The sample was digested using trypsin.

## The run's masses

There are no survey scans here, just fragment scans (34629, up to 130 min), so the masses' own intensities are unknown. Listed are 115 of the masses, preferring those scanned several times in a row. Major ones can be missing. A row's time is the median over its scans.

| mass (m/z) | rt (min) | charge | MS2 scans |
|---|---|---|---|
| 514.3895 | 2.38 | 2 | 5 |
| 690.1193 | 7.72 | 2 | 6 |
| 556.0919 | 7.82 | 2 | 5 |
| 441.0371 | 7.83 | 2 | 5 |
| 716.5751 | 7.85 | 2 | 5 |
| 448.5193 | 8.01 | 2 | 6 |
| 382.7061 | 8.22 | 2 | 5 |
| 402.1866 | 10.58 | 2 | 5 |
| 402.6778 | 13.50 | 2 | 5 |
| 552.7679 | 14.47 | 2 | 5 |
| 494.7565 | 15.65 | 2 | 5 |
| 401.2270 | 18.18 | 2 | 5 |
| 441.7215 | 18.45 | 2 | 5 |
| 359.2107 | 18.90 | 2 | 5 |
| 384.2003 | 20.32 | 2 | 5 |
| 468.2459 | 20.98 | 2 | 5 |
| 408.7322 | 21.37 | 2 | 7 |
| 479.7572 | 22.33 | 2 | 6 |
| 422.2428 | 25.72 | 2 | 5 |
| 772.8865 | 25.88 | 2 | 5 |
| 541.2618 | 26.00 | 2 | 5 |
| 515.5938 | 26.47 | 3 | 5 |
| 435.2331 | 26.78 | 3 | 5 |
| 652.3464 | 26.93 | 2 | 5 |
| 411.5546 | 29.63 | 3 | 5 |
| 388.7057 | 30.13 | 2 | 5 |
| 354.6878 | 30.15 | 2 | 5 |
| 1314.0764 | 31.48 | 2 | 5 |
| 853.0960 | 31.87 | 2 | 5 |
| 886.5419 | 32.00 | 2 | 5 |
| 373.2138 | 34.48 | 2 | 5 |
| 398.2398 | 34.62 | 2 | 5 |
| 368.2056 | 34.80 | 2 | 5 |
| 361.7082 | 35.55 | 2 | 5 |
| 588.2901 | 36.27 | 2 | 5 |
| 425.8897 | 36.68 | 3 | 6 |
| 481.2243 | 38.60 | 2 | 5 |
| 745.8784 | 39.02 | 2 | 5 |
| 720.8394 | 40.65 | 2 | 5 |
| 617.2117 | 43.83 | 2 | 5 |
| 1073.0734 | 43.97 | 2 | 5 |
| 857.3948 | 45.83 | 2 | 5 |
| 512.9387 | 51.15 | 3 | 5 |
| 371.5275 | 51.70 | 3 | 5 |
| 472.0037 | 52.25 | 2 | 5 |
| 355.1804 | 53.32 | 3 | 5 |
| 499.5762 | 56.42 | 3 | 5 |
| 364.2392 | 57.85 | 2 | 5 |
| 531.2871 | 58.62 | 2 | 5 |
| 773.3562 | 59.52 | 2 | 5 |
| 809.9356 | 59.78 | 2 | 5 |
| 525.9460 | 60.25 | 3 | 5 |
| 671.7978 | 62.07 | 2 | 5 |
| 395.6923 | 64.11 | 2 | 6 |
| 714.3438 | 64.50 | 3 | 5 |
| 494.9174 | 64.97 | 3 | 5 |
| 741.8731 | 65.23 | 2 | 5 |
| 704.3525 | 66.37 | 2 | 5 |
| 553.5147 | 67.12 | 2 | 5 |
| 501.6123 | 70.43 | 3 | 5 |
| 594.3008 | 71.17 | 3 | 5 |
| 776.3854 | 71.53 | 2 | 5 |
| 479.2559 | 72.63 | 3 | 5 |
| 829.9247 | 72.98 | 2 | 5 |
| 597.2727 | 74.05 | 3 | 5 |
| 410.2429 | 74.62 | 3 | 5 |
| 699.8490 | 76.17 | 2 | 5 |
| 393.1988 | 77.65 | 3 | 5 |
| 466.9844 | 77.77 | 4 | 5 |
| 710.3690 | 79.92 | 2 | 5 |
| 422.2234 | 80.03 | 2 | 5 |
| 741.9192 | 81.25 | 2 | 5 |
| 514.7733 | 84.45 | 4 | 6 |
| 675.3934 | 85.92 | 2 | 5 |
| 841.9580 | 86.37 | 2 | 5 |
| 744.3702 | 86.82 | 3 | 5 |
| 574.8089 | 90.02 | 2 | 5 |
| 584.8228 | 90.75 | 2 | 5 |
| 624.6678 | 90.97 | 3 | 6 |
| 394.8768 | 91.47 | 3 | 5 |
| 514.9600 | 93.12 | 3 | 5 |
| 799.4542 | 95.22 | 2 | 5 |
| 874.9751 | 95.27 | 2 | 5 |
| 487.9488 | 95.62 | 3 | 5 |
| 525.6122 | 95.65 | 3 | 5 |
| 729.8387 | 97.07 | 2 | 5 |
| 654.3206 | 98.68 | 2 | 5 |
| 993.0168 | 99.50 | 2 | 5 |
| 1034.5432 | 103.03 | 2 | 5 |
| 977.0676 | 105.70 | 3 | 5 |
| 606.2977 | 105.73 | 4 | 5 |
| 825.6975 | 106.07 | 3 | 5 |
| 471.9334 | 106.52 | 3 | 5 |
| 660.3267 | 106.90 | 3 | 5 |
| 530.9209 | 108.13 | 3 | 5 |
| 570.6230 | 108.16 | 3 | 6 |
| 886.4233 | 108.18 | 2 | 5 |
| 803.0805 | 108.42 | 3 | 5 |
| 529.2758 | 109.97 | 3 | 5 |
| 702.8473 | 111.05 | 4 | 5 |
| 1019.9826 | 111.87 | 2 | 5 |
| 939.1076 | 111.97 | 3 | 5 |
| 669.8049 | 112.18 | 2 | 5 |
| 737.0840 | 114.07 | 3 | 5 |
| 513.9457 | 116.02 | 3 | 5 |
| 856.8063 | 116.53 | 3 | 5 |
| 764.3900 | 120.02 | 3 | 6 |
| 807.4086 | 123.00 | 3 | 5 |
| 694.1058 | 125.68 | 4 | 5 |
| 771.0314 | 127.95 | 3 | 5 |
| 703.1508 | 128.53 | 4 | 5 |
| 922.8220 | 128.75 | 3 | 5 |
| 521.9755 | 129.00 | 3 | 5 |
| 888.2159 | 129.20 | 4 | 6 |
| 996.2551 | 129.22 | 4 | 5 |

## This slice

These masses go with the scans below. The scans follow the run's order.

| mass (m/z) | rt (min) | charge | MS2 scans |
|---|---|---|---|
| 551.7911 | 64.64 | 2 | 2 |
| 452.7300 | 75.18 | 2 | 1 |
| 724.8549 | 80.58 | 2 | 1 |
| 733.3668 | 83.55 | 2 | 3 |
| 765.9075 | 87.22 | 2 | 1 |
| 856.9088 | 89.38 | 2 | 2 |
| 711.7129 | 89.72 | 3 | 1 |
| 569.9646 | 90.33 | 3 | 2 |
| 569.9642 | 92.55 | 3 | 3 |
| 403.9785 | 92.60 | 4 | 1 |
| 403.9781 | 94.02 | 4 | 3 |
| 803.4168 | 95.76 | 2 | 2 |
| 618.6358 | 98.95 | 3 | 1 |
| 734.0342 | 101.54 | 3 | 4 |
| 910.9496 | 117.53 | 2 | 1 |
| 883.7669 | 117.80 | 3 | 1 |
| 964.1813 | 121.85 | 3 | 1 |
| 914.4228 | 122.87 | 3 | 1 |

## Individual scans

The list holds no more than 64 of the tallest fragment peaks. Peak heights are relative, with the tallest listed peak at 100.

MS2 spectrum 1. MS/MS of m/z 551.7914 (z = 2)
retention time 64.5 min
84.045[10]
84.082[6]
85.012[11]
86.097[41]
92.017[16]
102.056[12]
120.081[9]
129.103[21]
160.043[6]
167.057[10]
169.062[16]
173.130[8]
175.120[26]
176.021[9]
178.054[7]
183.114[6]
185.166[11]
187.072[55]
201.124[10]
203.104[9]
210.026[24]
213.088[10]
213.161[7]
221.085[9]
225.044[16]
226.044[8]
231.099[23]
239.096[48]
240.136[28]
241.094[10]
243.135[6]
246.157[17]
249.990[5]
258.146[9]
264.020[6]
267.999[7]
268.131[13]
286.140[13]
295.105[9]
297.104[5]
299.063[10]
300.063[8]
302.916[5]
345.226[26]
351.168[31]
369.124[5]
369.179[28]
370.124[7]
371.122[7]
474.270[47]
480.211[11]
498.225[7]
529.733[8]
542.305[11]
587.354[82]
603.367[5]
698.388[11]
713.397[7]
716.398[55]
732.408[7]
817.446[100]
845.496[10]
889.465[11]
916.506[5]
Peak assignments: immonium E-H2O at 84.045, immonium L/I at 86.097, a1 at 102.056, b2-H2O at 169.062, internal VT-CO at 173.130, y1 at 175.120, internal VT-H2O at 183.114, b2 at 187.072, internal VT at 201.124, internal TE-CO at 203.104, internal TE-H2O at 213.088, internal TE at 231.099, internal EL at 243.135, y2 at 246.157, a3 at 258.146, b3-H2O at 268.131, b3 at 286.140, y3 at 345.226, b4-H2O at 369.179, y4 at 474.270, b5-H2O at 498.225, y5 at 587.354, y6-H2O at 698.388, y6 at 716.398, y7 at 817.446, y8 at 916.506
Potential peptides:
1. EGVTELEVAR (99%)

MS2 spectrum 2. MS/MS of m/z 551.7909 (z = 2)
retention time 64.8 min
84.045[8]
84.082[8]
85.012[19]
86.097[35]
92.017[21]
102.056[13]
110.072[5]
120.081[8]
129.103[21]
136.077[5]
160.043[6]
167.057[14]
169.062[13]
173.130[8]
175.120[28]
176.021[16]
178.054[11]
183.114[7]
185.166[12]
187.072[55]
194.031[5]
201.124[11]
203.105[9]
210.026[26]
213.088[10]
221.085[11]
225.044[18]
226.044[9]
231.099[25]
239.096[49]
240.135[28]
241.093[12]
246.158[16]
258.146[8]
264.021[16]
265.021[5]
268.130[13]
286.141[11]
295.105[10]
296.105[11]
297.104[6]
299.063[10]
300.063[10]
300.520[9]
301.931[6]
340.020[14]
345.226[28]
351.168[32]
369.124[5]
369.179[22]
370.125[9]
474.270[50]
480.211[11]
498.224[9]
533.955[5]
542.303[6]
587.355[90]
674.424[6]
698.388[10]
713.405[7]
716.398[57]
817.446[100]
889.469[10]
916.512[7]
Same precursor as scan 1 and at about the same time. The peaks in common include that scan's y1, y2, y3, y4, y5, y6, y7 and y8.
Peak assignments: immonium E-H2O at 84.045, immonium L/I at 86.097, a1 at 102.056, b2-H2O at 169.062, internal VT-CO at 173.130, y1 at 175.120, internal VT-H2O at 183.114, b2 at 187.072, internal VT at 201.124, internal TE-CO at 203.105, internal TE-H2O at 213.088, internal TE at 231.099, y2 at 246.158, a3 at 258.146, b3-H2O at 268.130, b3 at 286.141, y3 at 345.226, b4-H2O at 369.179, y4 at 474.270, b5-H2O at 498.224, y5 at 587.355, y6-H2O at 698.388, y6 at 716.398, y7 at 817.446, y8 at 916.512
Potential peptides:
1. EGVTELEVAR (99%)

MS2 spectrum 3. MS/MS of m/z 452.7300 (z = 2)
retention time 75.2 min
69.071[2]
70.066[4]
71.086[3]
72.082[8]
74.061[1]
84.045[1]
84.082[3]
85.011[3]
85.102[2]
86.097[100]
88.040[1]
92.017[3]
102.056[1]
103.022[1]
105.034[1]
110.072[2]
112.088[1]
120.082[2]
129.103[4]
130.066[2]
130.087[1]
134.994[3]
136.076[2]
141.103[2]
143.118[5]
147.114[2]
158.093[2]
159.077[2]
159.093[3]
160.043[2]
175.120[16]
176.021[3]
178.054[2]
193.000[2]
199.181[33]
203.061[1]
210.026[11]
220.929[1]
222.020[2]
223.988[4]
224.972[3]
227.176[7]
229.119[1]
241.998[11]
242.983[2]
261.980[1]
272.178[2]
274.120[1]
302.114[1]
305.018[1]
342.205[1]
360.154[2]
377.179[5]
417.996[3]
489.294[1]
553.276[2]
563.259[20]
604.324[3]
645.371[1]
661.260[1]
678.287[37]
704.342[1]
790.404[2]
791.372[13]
Peak assignments: immonium L/I at 86.097, immonium D at 88.040, immonium R-NH3 at 112.088, y1-NH3 at 158.093, immonium W at 159.093, y1 at 175.120, a2 at 199.181, b2 at 227.176, internal LD at 229.119, internal WS at 274.120, internal DW at 302.114, b3 at 342.205, y3-NH3 at 360.154, y3 at 377.179, y4 at 563.259, y5-NH3 at 661.260, y5 at 678.287, y6 at 791.372
Potential peptides:
1. ILDWSDR (95%)

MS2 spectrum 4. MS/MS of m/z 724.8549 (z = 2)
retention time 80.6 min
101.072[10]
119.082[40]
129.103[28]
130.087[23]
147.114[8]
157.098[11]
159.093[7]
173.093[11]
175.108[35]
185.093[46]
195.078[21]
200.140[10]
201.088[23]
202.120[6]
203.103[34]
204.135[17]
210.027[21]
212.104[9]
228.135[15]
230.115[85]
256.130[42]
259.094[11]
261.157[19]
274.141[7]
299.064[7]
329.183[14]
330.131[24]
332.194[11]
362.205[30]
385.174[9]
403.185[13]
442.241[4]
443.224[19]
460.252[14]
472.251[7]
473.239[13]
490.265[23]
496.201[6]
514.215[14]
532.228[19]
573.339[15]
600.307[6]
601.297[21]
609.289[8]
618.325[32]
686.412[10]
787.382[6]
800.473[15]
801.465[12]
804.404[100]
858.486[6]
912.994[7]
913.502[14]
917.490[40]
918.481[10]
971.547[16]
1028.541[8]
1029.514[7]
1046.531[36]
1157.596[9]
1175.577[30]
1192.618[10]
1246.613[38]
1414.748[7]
Peak assignments: immonium Q at 101.072, y1-H2O at 129.103, y1-NH3 at 130.087, y1 at 147.114, immonium W at 159.093, internal TA at 173.093, a2 at 175.108, b2-H2O at 185.093, internal AE at 201.088, b2 at 203.103, y2 at 204.135, b3-H2O at 256.130, internal EE at 259.094, y3 at 261.157, b3 at 274.141, internal AEE at 330.131, y4 at 362.205, b4-H2O at 385.174, b4 at 403.185, y5-H2O at 472.251, y5-NH3 at 473.239, y5 at 490.265, b5-H2O at 514.215, b5 at 532.228, y6-H2O at 600.307, y6-NH3 at 601.297, y6 at 618.325, y7-NH3 at 787.382, y7 at 804.404, y8 at 917.490, y9-NH3 at 1029.514, y9 at 1046.531, y10 at 1175.577, y11 at 1246.613
Potential peptides:
1. TTAEEIWQQTGGK (99%)
Probably co-isolated: TQVQATKASVENLNLLQQGK, 3+, precursor 724.07. Ions: b2 at 230.115, b3 at 329.183, y3 at 332.194, y4 at 460.252, y5 at 573.339

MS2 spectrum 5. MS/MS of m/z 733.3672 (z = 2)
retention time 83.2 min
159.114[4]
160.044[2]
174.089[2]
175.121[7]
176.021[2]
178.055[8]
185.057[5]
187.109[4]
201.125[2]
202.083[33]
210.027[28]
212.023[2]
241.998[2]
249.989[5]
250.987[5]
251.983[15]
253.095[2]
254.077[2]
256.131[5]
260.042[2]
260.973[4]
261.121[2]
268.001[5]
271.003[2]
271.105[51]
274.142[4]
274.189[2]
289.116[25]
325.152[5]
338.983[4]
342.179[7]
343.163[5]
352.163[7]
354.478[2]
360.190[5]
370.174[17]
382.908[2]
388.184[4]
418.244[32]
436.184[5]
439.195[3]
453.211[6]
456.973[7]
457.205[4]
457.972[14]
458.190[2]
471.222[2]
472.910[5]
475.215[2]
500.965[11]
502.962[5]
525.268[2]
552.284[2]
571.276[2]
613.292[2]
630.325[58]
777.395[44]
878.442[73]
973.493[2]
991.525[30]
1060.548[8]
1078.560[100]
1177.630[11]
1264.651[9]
Peak assignments: internal SV-CO at 159.114, a2 at 174.089, y1 at 175.121, b2-NH3 at 185.057, internal SV at 187.109, internal SL at 201.125, b2 at 202.083, internal SVS-H2O at 256.131, a3 at 261.121, b3-H2O at 271.105, internal SVS at 274.142, y2 at 274.189, b3 at 289.116, a4 at 360.190, b4-H2O at 370.174, b4 at 388.184, y4 at 418.244, b5-H2O at 457.205, b5-NH3 at 458.190, b5 at 475.215, b6-NH3 at 571.276, y6-NH3 at 613.292, y6 at 630.325, y7 at 777.395, y8 at 878.442, y9 at 991.525, y10-H2O at 1060.548, y10 at 1078.560, y11 at 1177.630, y12 at 1264.651
Potential peptides:
1. SNSVSLTFPDGSVR (99%)

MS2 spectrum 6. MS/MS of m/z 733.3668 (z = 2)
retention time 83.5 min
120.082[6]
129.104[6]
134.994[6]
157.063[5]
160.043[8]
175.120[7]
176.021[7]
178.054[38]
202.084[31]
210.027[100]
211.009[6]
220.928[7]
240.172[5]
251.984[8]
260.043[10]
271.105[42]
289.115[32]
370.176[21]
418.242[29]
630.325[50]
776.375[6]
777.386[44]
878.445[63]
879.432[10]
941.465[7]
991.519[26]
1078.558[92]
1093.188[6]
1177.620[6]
Same precursor as scan 5 and at about the same time. Shared peaks include scan 5's y1, y4, y6, y7, y8, y9, y10 and y11.
Peak assignments: immonium F at 120.082, y1 at 175.120, b2 at 202.084, b3-H2O at 271.105, b3 at 289.115, b4-H2O at 370.176, y4 at 418.242, y6 at 630.325, y7 at 777.386, y8 at 878.445, y9 at 991.519, y10 at 1078.558, y11 at 1177.620
Potential peptides:
1. SNSVSLTFPDGSVR (99%)

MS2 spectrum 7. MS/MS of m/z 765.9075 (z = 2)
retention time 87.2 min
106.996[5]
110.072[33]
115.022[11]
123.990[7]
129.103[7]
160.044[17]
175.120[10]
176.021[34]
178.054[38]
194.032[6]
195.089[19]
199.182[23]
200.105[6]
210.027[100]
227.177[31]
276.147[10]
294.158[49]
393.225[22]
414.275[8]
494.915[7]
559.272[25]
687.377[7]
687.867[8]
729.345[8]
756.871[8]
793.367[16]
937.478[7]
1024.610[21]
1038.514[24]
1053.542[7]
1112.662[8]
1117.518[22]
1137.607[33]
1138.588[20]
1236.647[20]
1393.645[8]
Peak assignments: immonium H at 110.072, a2 at 129.103, y1 at 175.120, b3-H2O at 276.147, b3 at 294.158, b4 at 393.225, y8 at 937.478, y9 at 1038.514, y10 at 1137.607, y11 at 1236.647
Potential peptides:
1. GVHVVTVNDYLASR with an M+1 precursor (90%)

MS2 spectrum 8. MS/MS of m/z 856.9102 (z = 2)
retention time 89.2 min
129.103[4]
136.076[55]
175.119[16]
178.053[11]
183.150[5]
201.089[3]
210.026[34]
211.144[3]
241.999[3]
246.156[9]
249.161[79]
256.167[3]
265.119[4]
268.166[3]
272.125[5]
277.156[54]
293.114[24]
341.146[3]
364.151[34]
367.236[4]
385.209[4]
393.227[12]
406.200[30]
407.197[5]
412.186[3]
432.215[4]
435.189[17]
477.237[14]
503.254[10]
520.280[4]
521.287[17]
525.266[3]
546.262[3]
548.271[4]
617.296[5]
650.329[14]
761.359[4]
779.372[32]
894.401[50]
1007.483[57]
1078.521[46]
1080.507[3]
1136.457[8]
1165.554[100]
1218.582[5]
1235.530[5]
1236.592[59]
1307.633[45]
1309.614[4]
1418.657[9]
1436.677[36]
Peak assignments: immonium Y at 136.076, y1 at 175.119, internal EA at 201.089, y2 at 246.156, a2 at 249.161, internal YE-CO at 265.119, internal EAA at 272.125, b2 at 277.156, internal YE at 293.114, internal YEA at 364.151, y3 at 393.227, b3 at 406.200, internal YEAA at 435.189, b4 at 477.237, a5 at 520.280, y4 at 521.287, b5 at 548.271, b6-H2O at 617.296, y5 at 650.329, y6-H2O at 761.359, y6 at 779.372, y7 at 894.401, y8 at 1007.483, y9 at 1078.521, y10 at 1165.554, y11-H2O at 1218.582, y11 at 1236.592, y12 at 1307.633, y13-H2O at 1418.657, y13 at 1436.677
Potential peptides:
1. IYEAASALDEEQFAR (99%)

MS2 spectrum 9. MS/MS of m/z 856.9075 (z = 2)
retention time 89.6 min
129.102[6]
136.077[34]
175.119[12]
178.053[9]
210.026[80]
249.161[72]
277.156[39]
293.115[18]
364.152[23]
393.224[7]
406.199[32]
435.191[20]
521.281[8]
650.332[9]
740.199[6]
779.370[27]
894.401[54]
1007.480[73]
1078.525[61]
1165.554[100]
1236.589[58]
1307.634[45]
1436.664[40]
The same precursor as scan 8 and at about the same time. The peaks in common include that scan's y6, y7, y8, y9, y10, y11, y12 and y13.
Peak assignments: immonium Y at 136.077, y1 at 175.119, a2 at 249.161, b2 at 277.156, internal YE at 293.115, internal YEA at 364.152, y3 at 393.224, b3 at 406.199, internal YEAA at 435.191, y4 at 521.281, y5 at 650.332, y6 at 779.370, y7 at 894.401, y8 at 1007.480, y9 at 1078.525, y10 at 1165.554, y11 at 1236.589, y12 at 1307.634, y13 at 1436.664
Potential peptides:
1. IYEAASALDEEQFAR (99%)

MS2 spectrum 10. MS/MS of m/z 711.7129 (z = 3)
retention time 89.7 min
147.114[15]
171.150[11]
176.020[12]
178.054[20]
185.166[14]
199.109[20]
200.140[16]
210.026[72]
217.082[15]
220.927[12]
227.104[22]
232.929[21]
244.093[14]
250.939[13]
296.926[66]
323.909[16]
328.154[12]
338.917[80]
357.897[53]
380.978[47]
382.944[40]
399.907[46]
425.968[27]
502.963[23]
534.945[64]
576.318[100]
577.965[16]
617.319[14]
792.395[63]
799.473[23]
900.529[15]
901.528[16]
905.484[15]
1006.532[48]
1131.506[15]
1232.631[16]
Peak assignments: no ion series assigned
Potential peptides: not identified

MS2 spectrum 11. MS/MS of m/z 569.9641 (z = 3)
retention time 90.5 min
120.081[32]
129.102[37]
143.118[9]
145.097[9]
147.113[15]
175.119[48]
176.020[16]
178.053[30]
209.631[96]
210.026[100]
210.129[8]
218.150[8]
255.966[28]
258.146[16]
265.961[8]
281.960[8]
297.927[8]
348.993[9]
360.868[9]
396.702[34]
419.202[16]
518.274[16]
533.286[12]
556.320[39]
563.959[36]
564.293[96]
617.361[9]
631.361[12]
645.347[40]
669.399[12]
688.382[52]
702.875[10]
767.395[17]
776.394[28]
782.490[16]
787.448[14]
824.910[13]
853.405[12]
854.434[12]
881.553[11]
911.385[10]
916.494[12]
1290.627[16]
Peak assignments: immonium F at 120.081, y1 at 175.119, y3^2 at 209.631, y7^2 at 396.702, b3 at 419.202, b4 at 518.274, y4 at 533.286, precursor-H2O^3 at 563.959, precursor-NH3^3 at 564.293, b5 at 631.361, y12^2 at 645.347, b6 at 688.382, b14^2 at 767.395, y14^2 at 776.394, b7 at 787.448, b8 at 916.494, b12 at 1290.627
Potential peptides:
1. RFDVIGVESTADSRR (99%)

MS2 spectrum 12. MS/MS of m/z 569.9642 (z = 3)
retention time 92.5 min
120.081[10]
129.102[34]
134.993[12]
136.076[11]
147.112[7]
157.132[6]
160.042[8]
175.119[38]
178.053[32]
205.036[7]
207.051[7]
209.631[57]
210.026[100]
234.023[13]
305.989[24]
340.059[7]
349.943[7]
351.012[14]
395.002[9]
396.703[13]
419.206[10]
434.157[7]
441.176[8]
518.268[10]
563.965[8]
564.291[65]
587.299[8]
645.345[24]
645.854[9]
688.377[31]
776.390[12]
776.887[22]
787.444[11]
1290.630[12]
Same precursor as scan 11, but 2 min later. The peaks in common include scan 11's b6, b7, b12, y1, y3^2, y7^2, y12^2 and y14^2.
Peak assignments: immonium F at 120.081, y1 at 175.119, y3^2 at 209.631, y7^2 at 396.703, b3 at 419.206, b4 at 518.268, precursor-H2O^3 at 563.965, precursor-NH3^3 at 564.291, y12^2 at 645.345, b6 at 688.377, y14^2 at 776.390, b7 at 787.444, b12 at 1290.630
Potential peptides:
1. RFDVIGVESTADSRR (99%)

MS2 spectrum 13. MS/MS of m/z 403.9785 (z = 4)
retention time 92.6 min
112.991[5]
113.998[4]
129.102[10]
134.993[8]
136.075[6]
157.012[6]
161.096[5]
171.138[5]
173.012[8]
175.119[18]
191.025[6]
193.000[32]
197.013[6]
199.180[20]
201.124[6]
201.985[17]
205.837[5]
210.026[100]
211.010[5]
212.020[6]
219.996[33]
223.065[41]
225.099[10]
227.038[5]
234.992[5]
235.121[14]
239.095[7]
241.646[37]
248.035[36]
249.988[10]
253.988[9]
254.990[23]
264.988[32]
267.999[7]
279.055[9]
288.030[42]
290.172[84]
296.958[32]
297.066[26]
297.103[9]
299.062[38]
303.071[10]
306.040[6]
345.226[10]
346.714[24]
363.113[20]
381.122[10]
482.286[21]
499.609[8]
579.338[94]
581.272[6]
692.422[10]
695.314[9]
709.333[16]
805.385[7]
Peak assignments: y1 at 175.119, y4^2 at 241.646, y5^2 at 290.172, y3 at 345.226, y6^2 at 346.714, y4 at 482.286, y5 at 579.338, b5 at 581.272, y6 at 692.422, b6 at 695.314
Potential peptides:
1. VSHEQNLILPHVAR (99%)

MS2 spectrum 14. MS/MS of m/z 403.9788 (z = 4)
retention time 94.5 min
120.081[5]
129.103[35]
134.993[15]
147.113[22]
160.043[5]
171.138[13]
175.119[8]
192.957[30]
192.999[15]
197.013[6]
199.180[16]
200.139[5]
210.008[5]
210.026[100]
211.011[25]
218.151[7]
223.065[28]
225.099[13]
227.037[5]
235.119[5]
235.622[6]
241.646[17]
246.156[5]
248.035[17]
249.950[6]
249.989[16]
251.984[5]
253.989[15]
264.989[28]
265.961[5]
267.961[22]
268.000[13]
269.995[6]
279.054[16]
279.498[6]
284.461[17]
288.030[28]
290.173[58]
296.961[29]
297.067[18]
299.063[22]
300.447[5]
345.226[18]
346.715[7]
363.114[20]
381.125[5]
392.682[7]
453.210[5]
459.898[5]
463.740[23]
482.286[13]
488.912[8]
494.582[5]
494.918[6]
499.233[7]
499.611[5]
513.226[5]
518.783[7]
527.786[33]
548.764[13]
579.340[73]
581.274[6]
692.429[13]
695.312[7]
Same precursor as scan 13, but 2 min later. Recurring here: that scan's y1, y3, y4, y4^2, y5, y5^2, y6 and y6^2.
Peak assignments: y1 at 175.119, y4^2 at 241.646, y2 at 246.156, y5^2 at 290.173, y3 at 345.226, y6^2 at 346.715, b4 at 453.210, y4 at 482.286, y5 at 579.340, b5 at 581.274, y6 at 692.429, b6 at 695.312
Potential peptides:
1. VSHEQNLILPHVAR (99%)

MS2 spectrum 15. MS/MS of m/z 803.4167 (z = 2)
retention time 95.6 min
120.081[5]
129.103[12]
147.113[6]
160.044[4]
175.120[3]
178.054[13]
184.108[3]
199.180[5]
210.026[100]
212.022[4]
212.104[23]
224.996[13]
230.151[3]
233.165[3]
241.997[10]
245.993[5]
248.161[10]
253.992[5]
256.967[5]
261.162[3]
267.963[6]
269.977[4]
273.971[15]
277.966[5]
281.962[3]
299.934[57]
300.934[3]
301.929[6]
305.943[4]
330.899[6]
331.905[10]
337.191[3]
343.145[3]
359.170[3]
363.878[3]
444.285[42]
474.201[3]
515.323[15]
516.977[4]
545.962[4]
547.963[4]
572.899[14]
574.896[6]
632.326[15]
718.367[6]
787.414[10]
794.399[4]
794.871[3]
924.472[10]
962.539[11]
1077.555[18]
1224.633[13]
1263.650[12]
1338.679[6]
Peak assignments: immonium F at 120.081, y1-H2O at 129.103, y1 at 147.113, y2-H2O at 230.151, y2 at 248.161, y4 at 444.285, internal PNFD at 474.201, y5 at 515.323, y13^2 at 718.367, y9 at 962.539, y10 at 1077.555, y11 at 1224.633, y12 at 1338.679
Potential peptides:
1. LGPNFDSNFVAPVTK (99%)

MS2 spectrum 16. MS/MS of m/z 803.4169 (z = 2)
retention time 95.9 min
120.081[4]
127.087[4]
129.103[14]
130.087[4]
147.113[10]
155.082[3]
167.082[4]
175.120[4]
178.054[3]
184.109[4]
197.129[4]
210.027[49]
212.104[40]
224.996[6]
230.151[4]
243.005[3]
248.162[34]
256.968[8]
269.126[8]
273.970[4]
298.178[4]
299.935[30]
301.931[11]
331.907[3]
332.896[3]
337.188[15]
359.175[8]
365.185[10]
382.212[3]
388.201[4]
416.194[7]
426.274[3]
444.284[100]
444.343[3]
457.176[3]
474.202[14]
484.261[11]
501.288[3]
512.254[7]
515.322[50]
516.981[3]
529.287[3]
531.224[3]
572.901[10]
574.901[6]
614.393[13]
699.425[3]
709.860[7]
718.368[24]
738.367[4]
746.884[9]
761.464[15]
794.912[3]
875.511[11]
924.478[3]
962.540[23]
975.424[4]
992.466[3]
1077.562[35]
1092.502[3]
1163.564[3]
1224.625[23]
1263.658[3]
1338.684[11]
The same precursor as scan 15 and at about the same time. Shared peaks include that scan's y2, y4, y5, y9, y10, y11, y12 and y13^2.
Peak assignments: immonium F at 120.081, internal GP-CO at 127.087, y1-H2O at 129.103, y1-NH3 at 130.087, y1 at 147.113, internal GP at 155.082, internal PN-CO at 184.109, internal PV at 197.129, internal PN at 212.104, y2-H2O at 230.151, y2 at 248.162, internal GPN at 269.126, internal PVT at 298.178, internal PNF at 359.175, b4-NH3 at 365.185, b4 at 382.212, internal GPNF at 416.194, y4-H2O at 426.274, y4 at 444.284, internal PNFD at 474.202, a5 at 501.288, b5-NH3 at 512.254, y5 at 515.322, b5 at 529.287, y6 at 614.393, y13-NH3^2 at 709.860, y13^2 at 718.368, y14-NH3^2 at 738.367, y14^2 at 746.884, y7 at 761.464, precursor-NH3^2 at 794.912, y8 at 875.511, y9 at 962.540, b9-NH3 at 975.424, b9 at 992.466, y10 at 1077.562, y11 at 1224.625, y12 at 1338.684
Potential peptides:
1. LGPNFDSNFVAPVTK (99%)

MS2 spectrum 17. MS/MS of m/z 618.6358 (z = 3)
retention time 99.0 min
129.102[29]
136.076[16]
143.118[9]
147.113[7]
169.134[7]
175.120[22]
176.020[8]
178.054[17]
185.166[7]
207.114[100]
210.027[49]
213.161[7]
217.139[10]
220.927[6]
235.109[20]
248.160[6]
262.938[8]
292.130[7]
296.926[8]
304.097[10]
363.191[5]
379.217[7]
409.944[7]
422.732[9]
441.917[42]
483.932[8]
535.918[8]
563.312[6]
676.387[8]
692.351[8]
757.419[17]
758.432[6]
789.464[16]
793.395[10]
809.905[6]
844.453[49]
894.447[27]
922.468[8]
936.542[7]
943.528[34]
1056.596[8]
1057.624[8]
Peak assignments: y1 at 175.120, internal LV-CO at 185.166, a2 at 207.114, internal LV at 213.161, b2 at 235.109, b3 at 292.130, internal GMD at 304.097, y6^2 at 379.217, y7^2 at 422.732, y6 at 757.419, y14^2 at 809.905, y7 at 844.453, y8 at 943.528, y9 at 1056.596
Potential peptides:
1. SFGMDMQLVSPEEVKR with an M+1 precursor (90%)

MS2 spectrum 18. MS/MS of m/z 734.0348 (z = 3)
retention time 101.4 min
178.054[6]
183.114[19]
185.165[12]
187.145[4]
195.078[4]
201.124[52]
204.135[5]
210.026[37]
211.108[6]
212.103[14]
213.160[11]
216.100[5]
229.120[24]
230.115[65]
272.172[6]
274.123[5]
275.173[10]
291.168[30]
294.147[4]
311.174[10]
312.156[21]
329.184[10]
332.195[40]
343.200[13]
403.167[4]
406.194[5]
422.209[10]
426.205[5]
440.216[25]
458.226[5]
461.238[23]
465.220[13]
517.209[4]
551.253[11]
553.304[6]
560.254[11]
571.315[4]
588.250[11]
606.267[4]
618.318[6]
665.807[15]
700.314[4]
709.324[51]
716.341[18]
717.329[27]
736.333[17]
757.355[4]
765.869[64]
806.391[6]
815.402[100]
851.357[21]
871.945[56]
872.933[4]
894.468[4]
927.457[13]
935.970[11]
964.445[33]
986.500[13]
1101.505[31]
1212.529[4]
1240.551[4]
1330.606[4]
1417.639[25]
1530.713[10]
Peak assignments: internal IV-CO at 185.165, a2 at 201.124, y2 at 204.135, b2-H2O at 211.108, internal TQ-H2O at 212.103, internal IV at 213.160, b2 at 229.120, internal TQ at 230.115, y3 at 291.168, internal VTQ-H2O at 311.174, b3-H2O at 312.156, internal VTQ at 329.184, internal TQI at 343.200, y4 at 406.194, b4-H2O at 440.216, b4 at 458.226, y10^2 at 551.253, b5-H2O at 553.304, b5 at 571.315, y12^2 at 665.807, y13-H2O^2 at 700.314, y13^2 at 709.324, y7 at 736.333, y14-NH3^2 at 757.355, y14^2 at 765.869, y15-H2O^2 at 806.391, y15^2 at 815.402, y8 at 851.357, y16^2 at 871.945, y17-NH3^2 at 927.457, y17^2 at 935.970, y9 at 964.445, y18^2 at 986.500, y10 at 1101.505, y11-NH3 at 1212.529, y12 at 1330.606, y13 at 1417.639, y14 at 1530.713
Potential peptides:
1. EVTQIVLSTQHLDGSWDSGK (99%)

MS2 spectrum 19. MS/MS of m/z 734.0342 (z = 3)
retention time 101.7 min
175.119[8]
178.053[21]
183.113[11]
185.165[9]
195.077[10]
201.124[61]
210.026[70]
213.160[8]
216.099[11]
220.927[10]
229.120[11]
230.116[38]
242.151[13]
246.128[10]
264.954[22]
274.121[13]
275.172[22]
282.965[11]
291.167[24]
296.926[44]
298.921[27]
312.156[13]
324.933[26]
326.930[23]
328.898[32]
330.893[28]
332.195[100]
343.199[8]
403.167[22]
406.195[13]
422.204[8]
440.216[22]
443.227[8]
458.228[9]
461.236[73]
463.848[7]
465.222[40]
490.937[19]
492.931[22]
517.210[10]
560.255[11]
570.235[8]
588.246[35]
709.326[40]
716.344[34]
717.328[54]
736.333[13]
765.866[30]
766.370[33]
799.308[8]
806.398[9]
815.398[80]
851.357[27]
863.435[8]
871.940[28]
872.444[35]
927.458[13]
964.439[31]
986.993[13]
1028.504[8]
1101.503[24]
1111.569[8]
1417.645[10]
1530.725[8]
Same precursor as scan 18 and at about the same time. Recurring here: that scan's y9, y10, y13, y13^2, y14, y14^2, y15^2 and y16^2.
Peak assignments: a2 at 201.124, b2 at 229.120, y3 at 291.167, b3-H2O at 312.156, internal TQI at 343.199, y4 at 406.195, b4-H2O at 440.216, b4 at 458.228, y13^2 at 709.326, y7 at 736.333, y14^2 at 765.866, y14^2 iso1 at 766.370, y15-H2O^2 at 806.398, y15^2 at 815.398, y8 at 851.357, y16-NH3^2 at 863.435, y16^2 at 871.940, y16^2 iso1 at 872.444, y17-NH3^2 at 927.458, y9 at 964.439, y10 at 1101.503, y13 at 1417.645, y14 at 1530.725
Potential peptides:
1. EVTQIVLSTQHLDGSWDSGK (99%)

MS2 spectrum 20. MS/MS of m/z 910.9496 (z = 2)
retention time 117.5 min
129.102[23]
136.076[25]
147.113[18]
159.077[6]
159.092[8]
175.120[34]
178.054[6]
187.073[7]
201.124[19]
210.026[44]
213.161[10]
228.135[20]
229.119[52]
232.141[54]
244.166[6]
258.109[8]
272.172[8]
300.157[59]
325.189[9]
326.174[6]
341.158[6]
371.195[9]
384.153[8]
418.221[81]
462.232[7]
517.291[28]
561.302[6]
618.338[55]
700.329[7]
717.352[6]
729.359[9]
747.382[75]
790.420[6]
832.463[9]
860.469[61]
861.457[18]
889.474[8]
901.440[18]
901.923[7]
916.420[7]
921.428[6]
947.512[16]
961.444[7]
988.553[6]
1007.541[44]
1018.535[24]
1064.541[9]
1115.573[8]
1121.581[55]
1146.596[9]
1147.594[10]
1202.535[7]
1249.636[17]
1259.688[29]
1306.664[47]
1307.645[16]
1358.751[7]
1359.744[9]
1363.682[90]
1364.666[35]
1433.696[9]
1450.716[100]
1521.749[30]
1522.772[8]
Peak assignments: internal AS at 159.077, immonium W at 159.092, y1 at 175.120, internal DA at 187.073, a2 at 201.124, b2 at 229.119, y2 at 232.141, internal DAA at 258.109, b3 at 300.157, b4 at 371.195, y3 at 418.221, y4 at 517.291, y5 at 618.338, b8 at 700.329, y13-NH3^2 at 717.352, y6 at 747.382, y7 at 860.469, b10 at 961.444, y8 at 1007.541, y9 at 1121.581, y10 at 1249.636, y11 at 1306.664, y12 at 1363.682, y13-NH3 at 1433.696, y13 at 1450.716, y14 at 1521.749
Potential peptides:
1. LDAASGGQNFIETVWGR (99%)

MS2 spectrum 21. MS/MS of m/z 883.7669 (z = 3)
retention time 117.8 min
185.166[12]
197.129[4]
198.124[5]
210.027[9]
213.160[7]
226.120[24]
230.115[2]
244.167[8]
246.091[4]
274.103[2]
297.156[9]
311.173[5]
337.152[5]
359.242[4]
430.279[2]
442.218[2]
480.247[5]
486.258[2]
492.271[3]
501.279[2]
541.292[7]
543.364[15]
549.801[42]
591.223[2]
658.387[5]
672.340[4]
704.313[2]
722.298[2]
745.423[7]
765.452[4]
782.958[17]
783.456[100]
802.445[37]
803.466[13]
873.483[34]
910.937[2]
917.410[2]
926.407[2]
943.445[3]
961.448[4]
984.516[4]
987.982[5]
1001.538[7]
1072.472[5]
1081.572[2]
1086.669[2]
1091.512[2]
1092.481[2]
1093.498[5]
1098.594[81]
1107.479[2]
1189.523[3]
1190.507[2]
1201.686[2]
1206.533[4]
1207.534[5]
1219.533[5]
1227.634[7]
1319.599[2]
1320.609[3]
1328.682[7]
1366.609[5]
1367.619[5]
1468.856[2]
Peak assignments: a2 at 185.166, internal PQ-CO at 198.124, b2 at 213.160, internal PQ at 226.120, internal MN at 246.091, internal SGE at 274.103, internal PQA at 297.156, y3 at 359.242, y4 at 430.279, b5 at 486.258, y10-H2O^2 at 492.271, y10^2 at 501.279, y11-NH3^2 at 541.292, y5 at 543.364, y11^2 at 549.801, y6 at 658.387, b6 at 672.340, y7 at 745.423, y8 at 802.445, y9 at 873.483, b9-H2O at 943.445, b9 at 961.448, y10-NH3 at 984.516, y10 at 1001.538, y11-NH3 at 1081.572, b10 at 1092.481, y11 at 1098.594, b11 at 1206.533, b11 iso1 at 1207.534, y12 at 1227.634, y13 at 1328.682
Potential peptides:
1. LVSGEWMGTMNLTEPQAGSDLAALR with an M+2 precursor (95%)

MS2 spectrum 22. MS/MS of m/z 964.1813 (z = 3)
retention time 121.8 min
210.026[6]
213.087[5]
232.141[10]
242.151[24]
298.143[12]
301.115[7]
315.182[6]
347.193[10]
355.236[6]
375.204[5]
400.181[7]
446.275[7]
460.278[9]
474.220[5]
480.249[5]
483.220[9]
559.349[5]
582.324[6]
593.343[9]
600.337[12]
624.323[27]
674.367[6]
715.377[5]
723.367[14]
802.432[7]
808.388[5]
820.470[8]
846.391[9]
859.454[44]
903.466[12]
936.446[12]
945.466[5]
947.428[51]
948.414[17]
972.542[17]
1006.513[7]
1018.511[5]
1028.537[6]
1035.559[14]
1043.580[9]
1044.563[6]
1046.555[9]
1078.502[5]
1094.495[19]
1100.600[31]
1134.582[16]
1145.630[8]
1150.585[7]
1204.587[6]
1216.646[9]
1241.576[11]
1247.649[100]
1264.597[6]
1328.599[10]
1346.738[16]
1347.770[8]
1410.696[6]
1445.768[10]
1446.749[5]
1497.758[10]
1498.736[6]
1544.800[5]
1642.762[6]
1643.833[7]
Peak assignments: b2 at 242.151, internal GNE at 301.115, y3 at 347.193, b3 at 355.236, internal VFGA at 375.204, internal VGNE at 400.181, y4 at 460.278, y5 at 559.349, b6-H2O at 582.324, b6 at 600.337, y6 at 674.367, y7 at 802.432, y8 at 859.454, y9 at 972.542, b10-H2O at 1028.537, y10 at 1043.580, b10 at 1046.555, y11 at 1100.600, b11 at 1145.630, y12 at 1247.649, y13 at 1346.738, precursor^2 at 1445.768, b15 at 1544.800
Potential peptides:
1. LQISGTPSYVVGNEVVFGALGQDVLAEK (99%)
Probably co-isolated: WKPYLGDGFEAQSYPDSQNLFTLGR, 3+, precursor 963.80. Ions: y2 at 232.141, b2 at 315.182, y4 at 446.275, y5 at 593.343, y7 at 820.470, y9 at 1035.559, y10 at 1150.585, b11 at 1264.597, y12 at 1410.696, b14 at 1642.762

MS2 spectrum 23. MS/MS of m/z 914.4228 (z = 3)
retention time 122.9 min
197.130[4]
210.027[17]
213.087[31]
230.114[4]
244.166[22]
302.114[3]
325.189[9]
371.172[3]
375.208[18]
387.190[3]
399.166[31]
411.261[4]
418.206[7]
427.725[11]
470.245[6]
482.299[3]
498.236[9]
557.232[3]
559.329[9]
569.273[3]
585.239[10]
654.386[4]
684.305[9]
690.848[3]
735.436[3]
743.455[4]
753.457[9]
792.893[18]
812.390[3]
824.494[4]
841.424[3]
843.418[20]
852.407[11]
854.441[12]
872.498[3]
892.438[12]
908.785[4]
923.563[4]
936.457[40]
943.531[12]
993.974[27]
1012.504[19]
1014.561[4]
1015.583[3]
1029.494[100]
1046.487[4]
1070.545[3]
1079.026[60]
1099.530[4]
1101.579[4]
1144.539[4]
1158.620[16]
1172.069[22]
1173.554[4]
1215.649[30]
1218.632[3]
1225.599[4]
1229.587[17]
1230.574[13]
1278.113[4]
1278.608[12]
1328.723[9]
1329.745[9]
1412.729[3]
Peak assignments: internal PD at 213.087, internal DW at 302.114, internal PDW at 399.166, y4 at 418.206, y8^2 at 427.725, y10-NH3^2 at 498.236, internal PDWVA at 569.273, b5 at 585.239, b6 at 684.305, y13^2 at 690.848, y15^2 at 792.893, y16^2 at 843.418, y23^3 at 852.407, y8 at 854.441, y17^2 at 936.457, y18^2 at 993.974, y10 at 1012.504, y19^2 at 1029.494, y20^2 at 1079.026, y21^2 at 1172.069, y22^2 at 1229.587, y23^2 at 1278.113
Potential peptides:
1. DAPDWVADWTGFRPDSAPPIEGGER (99%)
Probably co-isolated: ITQPTLVAVGTTDDIGGSAAELAALMPK, 3+, precursor 914.15. Ions: y2 at 244.166, y3 at 375.208, y5 at 559.329, b6 at 654.386, y7 at 743.455, b7 at 753.457, b8 at 824.494, y8 at 872.498, b9 at 923.563, y9 at 943.531, y12 at 1158.620, y13 at 1215.649, y14 at 1328.723, b14 at 1412.729

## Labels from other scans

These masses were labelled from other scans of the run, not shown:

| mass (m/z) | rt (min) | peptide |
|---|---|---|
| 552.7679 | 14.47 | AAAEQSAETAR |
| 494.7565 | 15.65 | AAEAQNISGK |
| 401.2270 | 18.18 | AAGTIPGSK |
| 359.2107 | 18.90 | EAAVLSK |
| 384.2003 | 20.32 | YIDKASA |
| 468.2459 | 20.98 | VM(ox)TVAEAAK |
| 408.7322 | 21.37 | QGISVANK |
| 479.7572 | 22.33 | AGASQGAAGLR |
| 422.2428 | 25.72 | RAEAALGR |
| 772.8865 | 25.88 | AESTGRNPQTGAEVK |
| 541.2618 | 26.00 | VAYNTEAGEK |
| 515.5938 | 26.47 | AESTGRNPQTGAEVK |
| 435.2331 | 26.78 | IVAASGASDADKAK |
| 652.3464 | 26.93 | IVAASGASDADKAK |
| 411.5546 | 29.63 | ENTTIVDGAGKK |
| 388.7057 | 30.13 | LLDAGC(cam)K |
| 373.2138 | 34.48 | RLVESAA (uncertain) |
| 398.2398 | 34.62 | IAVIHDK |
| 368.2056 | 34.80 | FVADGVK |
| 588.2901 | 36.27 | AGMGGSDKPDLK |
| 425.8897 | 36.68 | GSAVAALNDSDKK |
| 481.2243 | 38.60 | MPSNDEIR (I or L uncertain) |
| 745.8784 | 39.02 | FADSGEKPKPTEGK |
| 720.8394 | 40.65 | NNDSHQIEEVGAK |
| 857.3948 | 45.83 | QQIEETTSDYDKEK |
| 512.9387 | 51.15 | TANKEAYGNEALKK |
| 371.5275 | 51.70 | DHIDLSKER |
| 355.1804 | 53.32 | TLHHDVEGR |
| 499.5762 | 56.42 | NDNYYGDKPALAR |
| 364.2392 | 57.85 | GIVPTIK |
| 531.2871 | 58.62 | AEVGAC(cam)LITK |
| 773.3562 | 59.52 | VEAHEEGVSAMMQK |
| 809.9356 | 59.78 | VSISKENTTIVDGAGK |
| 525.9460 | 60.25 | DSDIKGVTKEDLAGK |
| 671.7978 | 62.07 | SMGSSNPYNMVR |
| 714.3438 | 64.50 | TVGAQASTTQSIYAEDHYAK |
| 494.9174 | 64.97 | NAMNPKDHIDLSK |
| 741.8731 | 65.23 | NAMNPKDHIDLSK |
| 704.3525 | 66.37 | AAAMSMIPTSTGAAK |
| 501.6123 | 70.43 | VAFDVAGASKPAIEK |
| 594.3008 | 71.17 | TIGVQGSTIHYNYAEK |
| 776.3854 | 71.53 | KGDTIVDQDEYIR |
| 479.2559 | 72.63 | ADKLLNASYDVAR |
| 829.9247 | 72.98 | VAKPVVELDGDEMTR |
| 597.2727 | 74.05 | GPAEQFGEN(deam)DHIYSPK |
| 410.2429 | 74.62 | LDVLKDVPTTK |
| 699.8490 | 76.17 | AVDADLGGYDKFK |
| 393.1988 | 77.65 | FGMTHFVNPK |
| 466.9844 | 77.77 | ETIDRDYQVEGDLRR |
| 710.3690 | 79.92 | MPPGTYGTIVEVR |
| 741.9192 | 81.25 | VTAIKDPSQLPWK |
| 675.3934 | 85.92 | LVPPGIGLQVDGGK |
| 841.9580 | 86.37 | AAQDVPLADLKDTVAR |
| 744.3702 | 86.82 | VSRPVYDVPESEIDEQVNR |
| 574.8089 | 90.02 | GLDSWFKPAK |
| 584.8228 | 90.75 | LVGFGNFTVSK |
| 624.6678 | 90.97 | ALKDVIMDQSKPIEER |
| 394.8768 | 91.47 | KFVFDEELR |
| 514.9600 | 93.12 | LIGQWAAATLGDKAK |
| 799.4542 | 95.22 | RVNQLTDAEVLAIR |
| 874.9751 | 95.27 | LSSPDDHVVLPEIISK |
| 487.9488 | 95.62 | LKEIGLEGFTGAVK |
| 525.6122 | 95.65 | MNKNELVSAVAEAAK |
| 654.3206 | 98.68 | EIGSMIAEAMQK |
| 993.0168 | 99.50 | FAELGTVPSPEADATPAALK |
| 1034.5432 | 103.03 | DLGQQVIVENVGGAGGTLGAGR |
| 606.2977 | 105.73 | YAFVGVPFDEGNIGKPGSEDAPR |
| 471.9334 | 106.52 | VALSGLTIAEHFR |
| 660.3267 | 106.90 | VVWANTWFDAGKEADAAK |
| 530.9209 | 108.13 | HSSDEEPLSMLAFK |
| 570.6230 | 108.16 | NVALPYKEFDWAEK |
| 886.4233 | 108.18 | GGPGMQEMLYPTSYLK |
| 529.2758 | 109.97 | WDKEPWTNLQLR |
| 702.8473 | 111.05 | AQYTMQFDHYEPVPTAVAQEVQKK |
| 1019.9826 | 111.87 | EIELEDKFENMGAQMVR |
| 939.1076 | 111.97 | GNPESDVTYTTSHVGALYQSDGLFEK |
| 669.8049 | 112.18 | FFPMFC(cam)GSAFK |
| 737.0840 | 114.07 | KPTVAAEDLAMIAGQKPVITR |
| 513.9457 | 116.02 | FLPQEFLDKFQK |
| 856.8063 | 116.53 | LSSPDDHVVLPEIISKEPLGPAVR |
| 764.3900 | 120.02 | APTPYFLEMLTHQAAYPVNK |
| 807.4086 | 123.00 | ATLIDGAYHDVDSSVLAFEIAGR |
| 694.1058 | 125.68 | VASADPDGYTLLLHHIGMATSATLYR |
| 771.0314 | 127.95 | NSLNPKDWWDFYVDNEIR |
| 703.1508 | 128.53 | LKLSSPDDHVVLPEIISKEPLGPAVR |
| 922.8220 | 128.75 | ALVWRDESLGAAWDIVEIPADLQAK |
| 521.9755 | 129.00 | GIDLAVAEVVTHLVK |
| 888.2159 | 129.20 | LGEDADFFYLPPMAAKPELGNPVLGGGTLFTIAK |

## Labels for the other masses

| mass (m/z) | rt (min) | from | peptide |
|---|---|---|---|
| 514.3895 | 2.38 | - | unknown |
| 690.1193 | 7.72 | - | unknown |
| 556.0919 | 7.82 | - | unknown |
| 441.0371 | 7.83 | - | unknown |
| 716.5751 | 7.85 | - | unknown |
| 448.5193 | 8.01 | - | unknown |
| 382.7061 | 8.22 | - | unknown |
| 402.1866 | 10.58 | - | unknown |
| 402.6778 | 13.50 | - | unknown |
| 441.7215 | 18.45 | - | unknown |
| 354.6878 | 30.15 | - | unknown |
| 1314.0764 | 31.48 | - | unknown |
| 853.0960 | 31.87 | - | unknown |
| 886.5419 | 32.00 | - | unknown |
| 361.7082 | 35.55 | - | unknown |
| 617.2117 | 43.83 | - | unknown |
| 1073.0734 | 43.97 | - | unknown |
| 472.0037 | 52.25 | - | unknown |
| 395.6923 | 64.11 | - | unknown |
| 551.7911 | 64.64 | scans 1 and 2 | EGVTELEVAR |
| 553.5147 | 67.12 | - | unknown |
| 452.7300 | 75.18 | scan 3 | ILDWSDR |
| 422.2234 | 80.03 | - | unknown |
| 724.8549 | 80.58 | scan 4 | TTAEEIWQQTGGK |
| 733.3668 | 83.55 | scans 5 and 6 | SNSVSLTFPDGSVR |
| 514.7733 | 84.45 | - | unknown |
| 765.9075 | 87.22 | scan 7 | GVHVVTVNDYLASR with an M+1 precursor |
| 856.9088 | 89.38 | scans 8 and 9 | IYEAASALDEEQFAR |
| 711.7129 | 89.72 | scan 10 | unknown |
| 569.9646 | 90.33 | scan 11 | RFDVIGVESTADSRR |
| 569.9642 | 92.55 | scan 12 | RFDVIGVESTADSRR |
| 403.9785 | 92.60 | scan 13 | VSHEQNLILPHVAR |
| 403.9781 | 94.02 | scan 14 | VSHEQNLILPHVAR |
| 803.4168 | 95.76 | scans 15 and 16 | LGPNFDSNFVAPVTK |
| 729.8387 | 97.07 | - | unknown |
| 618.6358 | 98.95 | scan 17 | SFGMDMQLVSPEEVKR with an M+1 precursor |
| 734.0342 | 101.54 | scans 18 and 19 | EVTQIVLSTQHLDGSWDSGK |
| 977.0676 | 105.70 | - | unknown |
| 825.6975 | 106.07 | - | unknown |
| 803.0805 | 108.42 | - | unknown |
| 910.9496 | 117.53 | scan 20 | LDAASGGQNFIETVWGR |
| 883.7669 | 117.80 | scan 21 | LVSGEWMGTMNLTEPQAGSDLAALR with an M+2 precursor |
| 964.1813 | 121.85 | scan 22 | LQISGTPSYVVGNEVVFGALGQDVLAEK |
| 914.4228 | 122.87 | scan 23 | DAPDWVADWTGFRPDSAPPIEGGER |
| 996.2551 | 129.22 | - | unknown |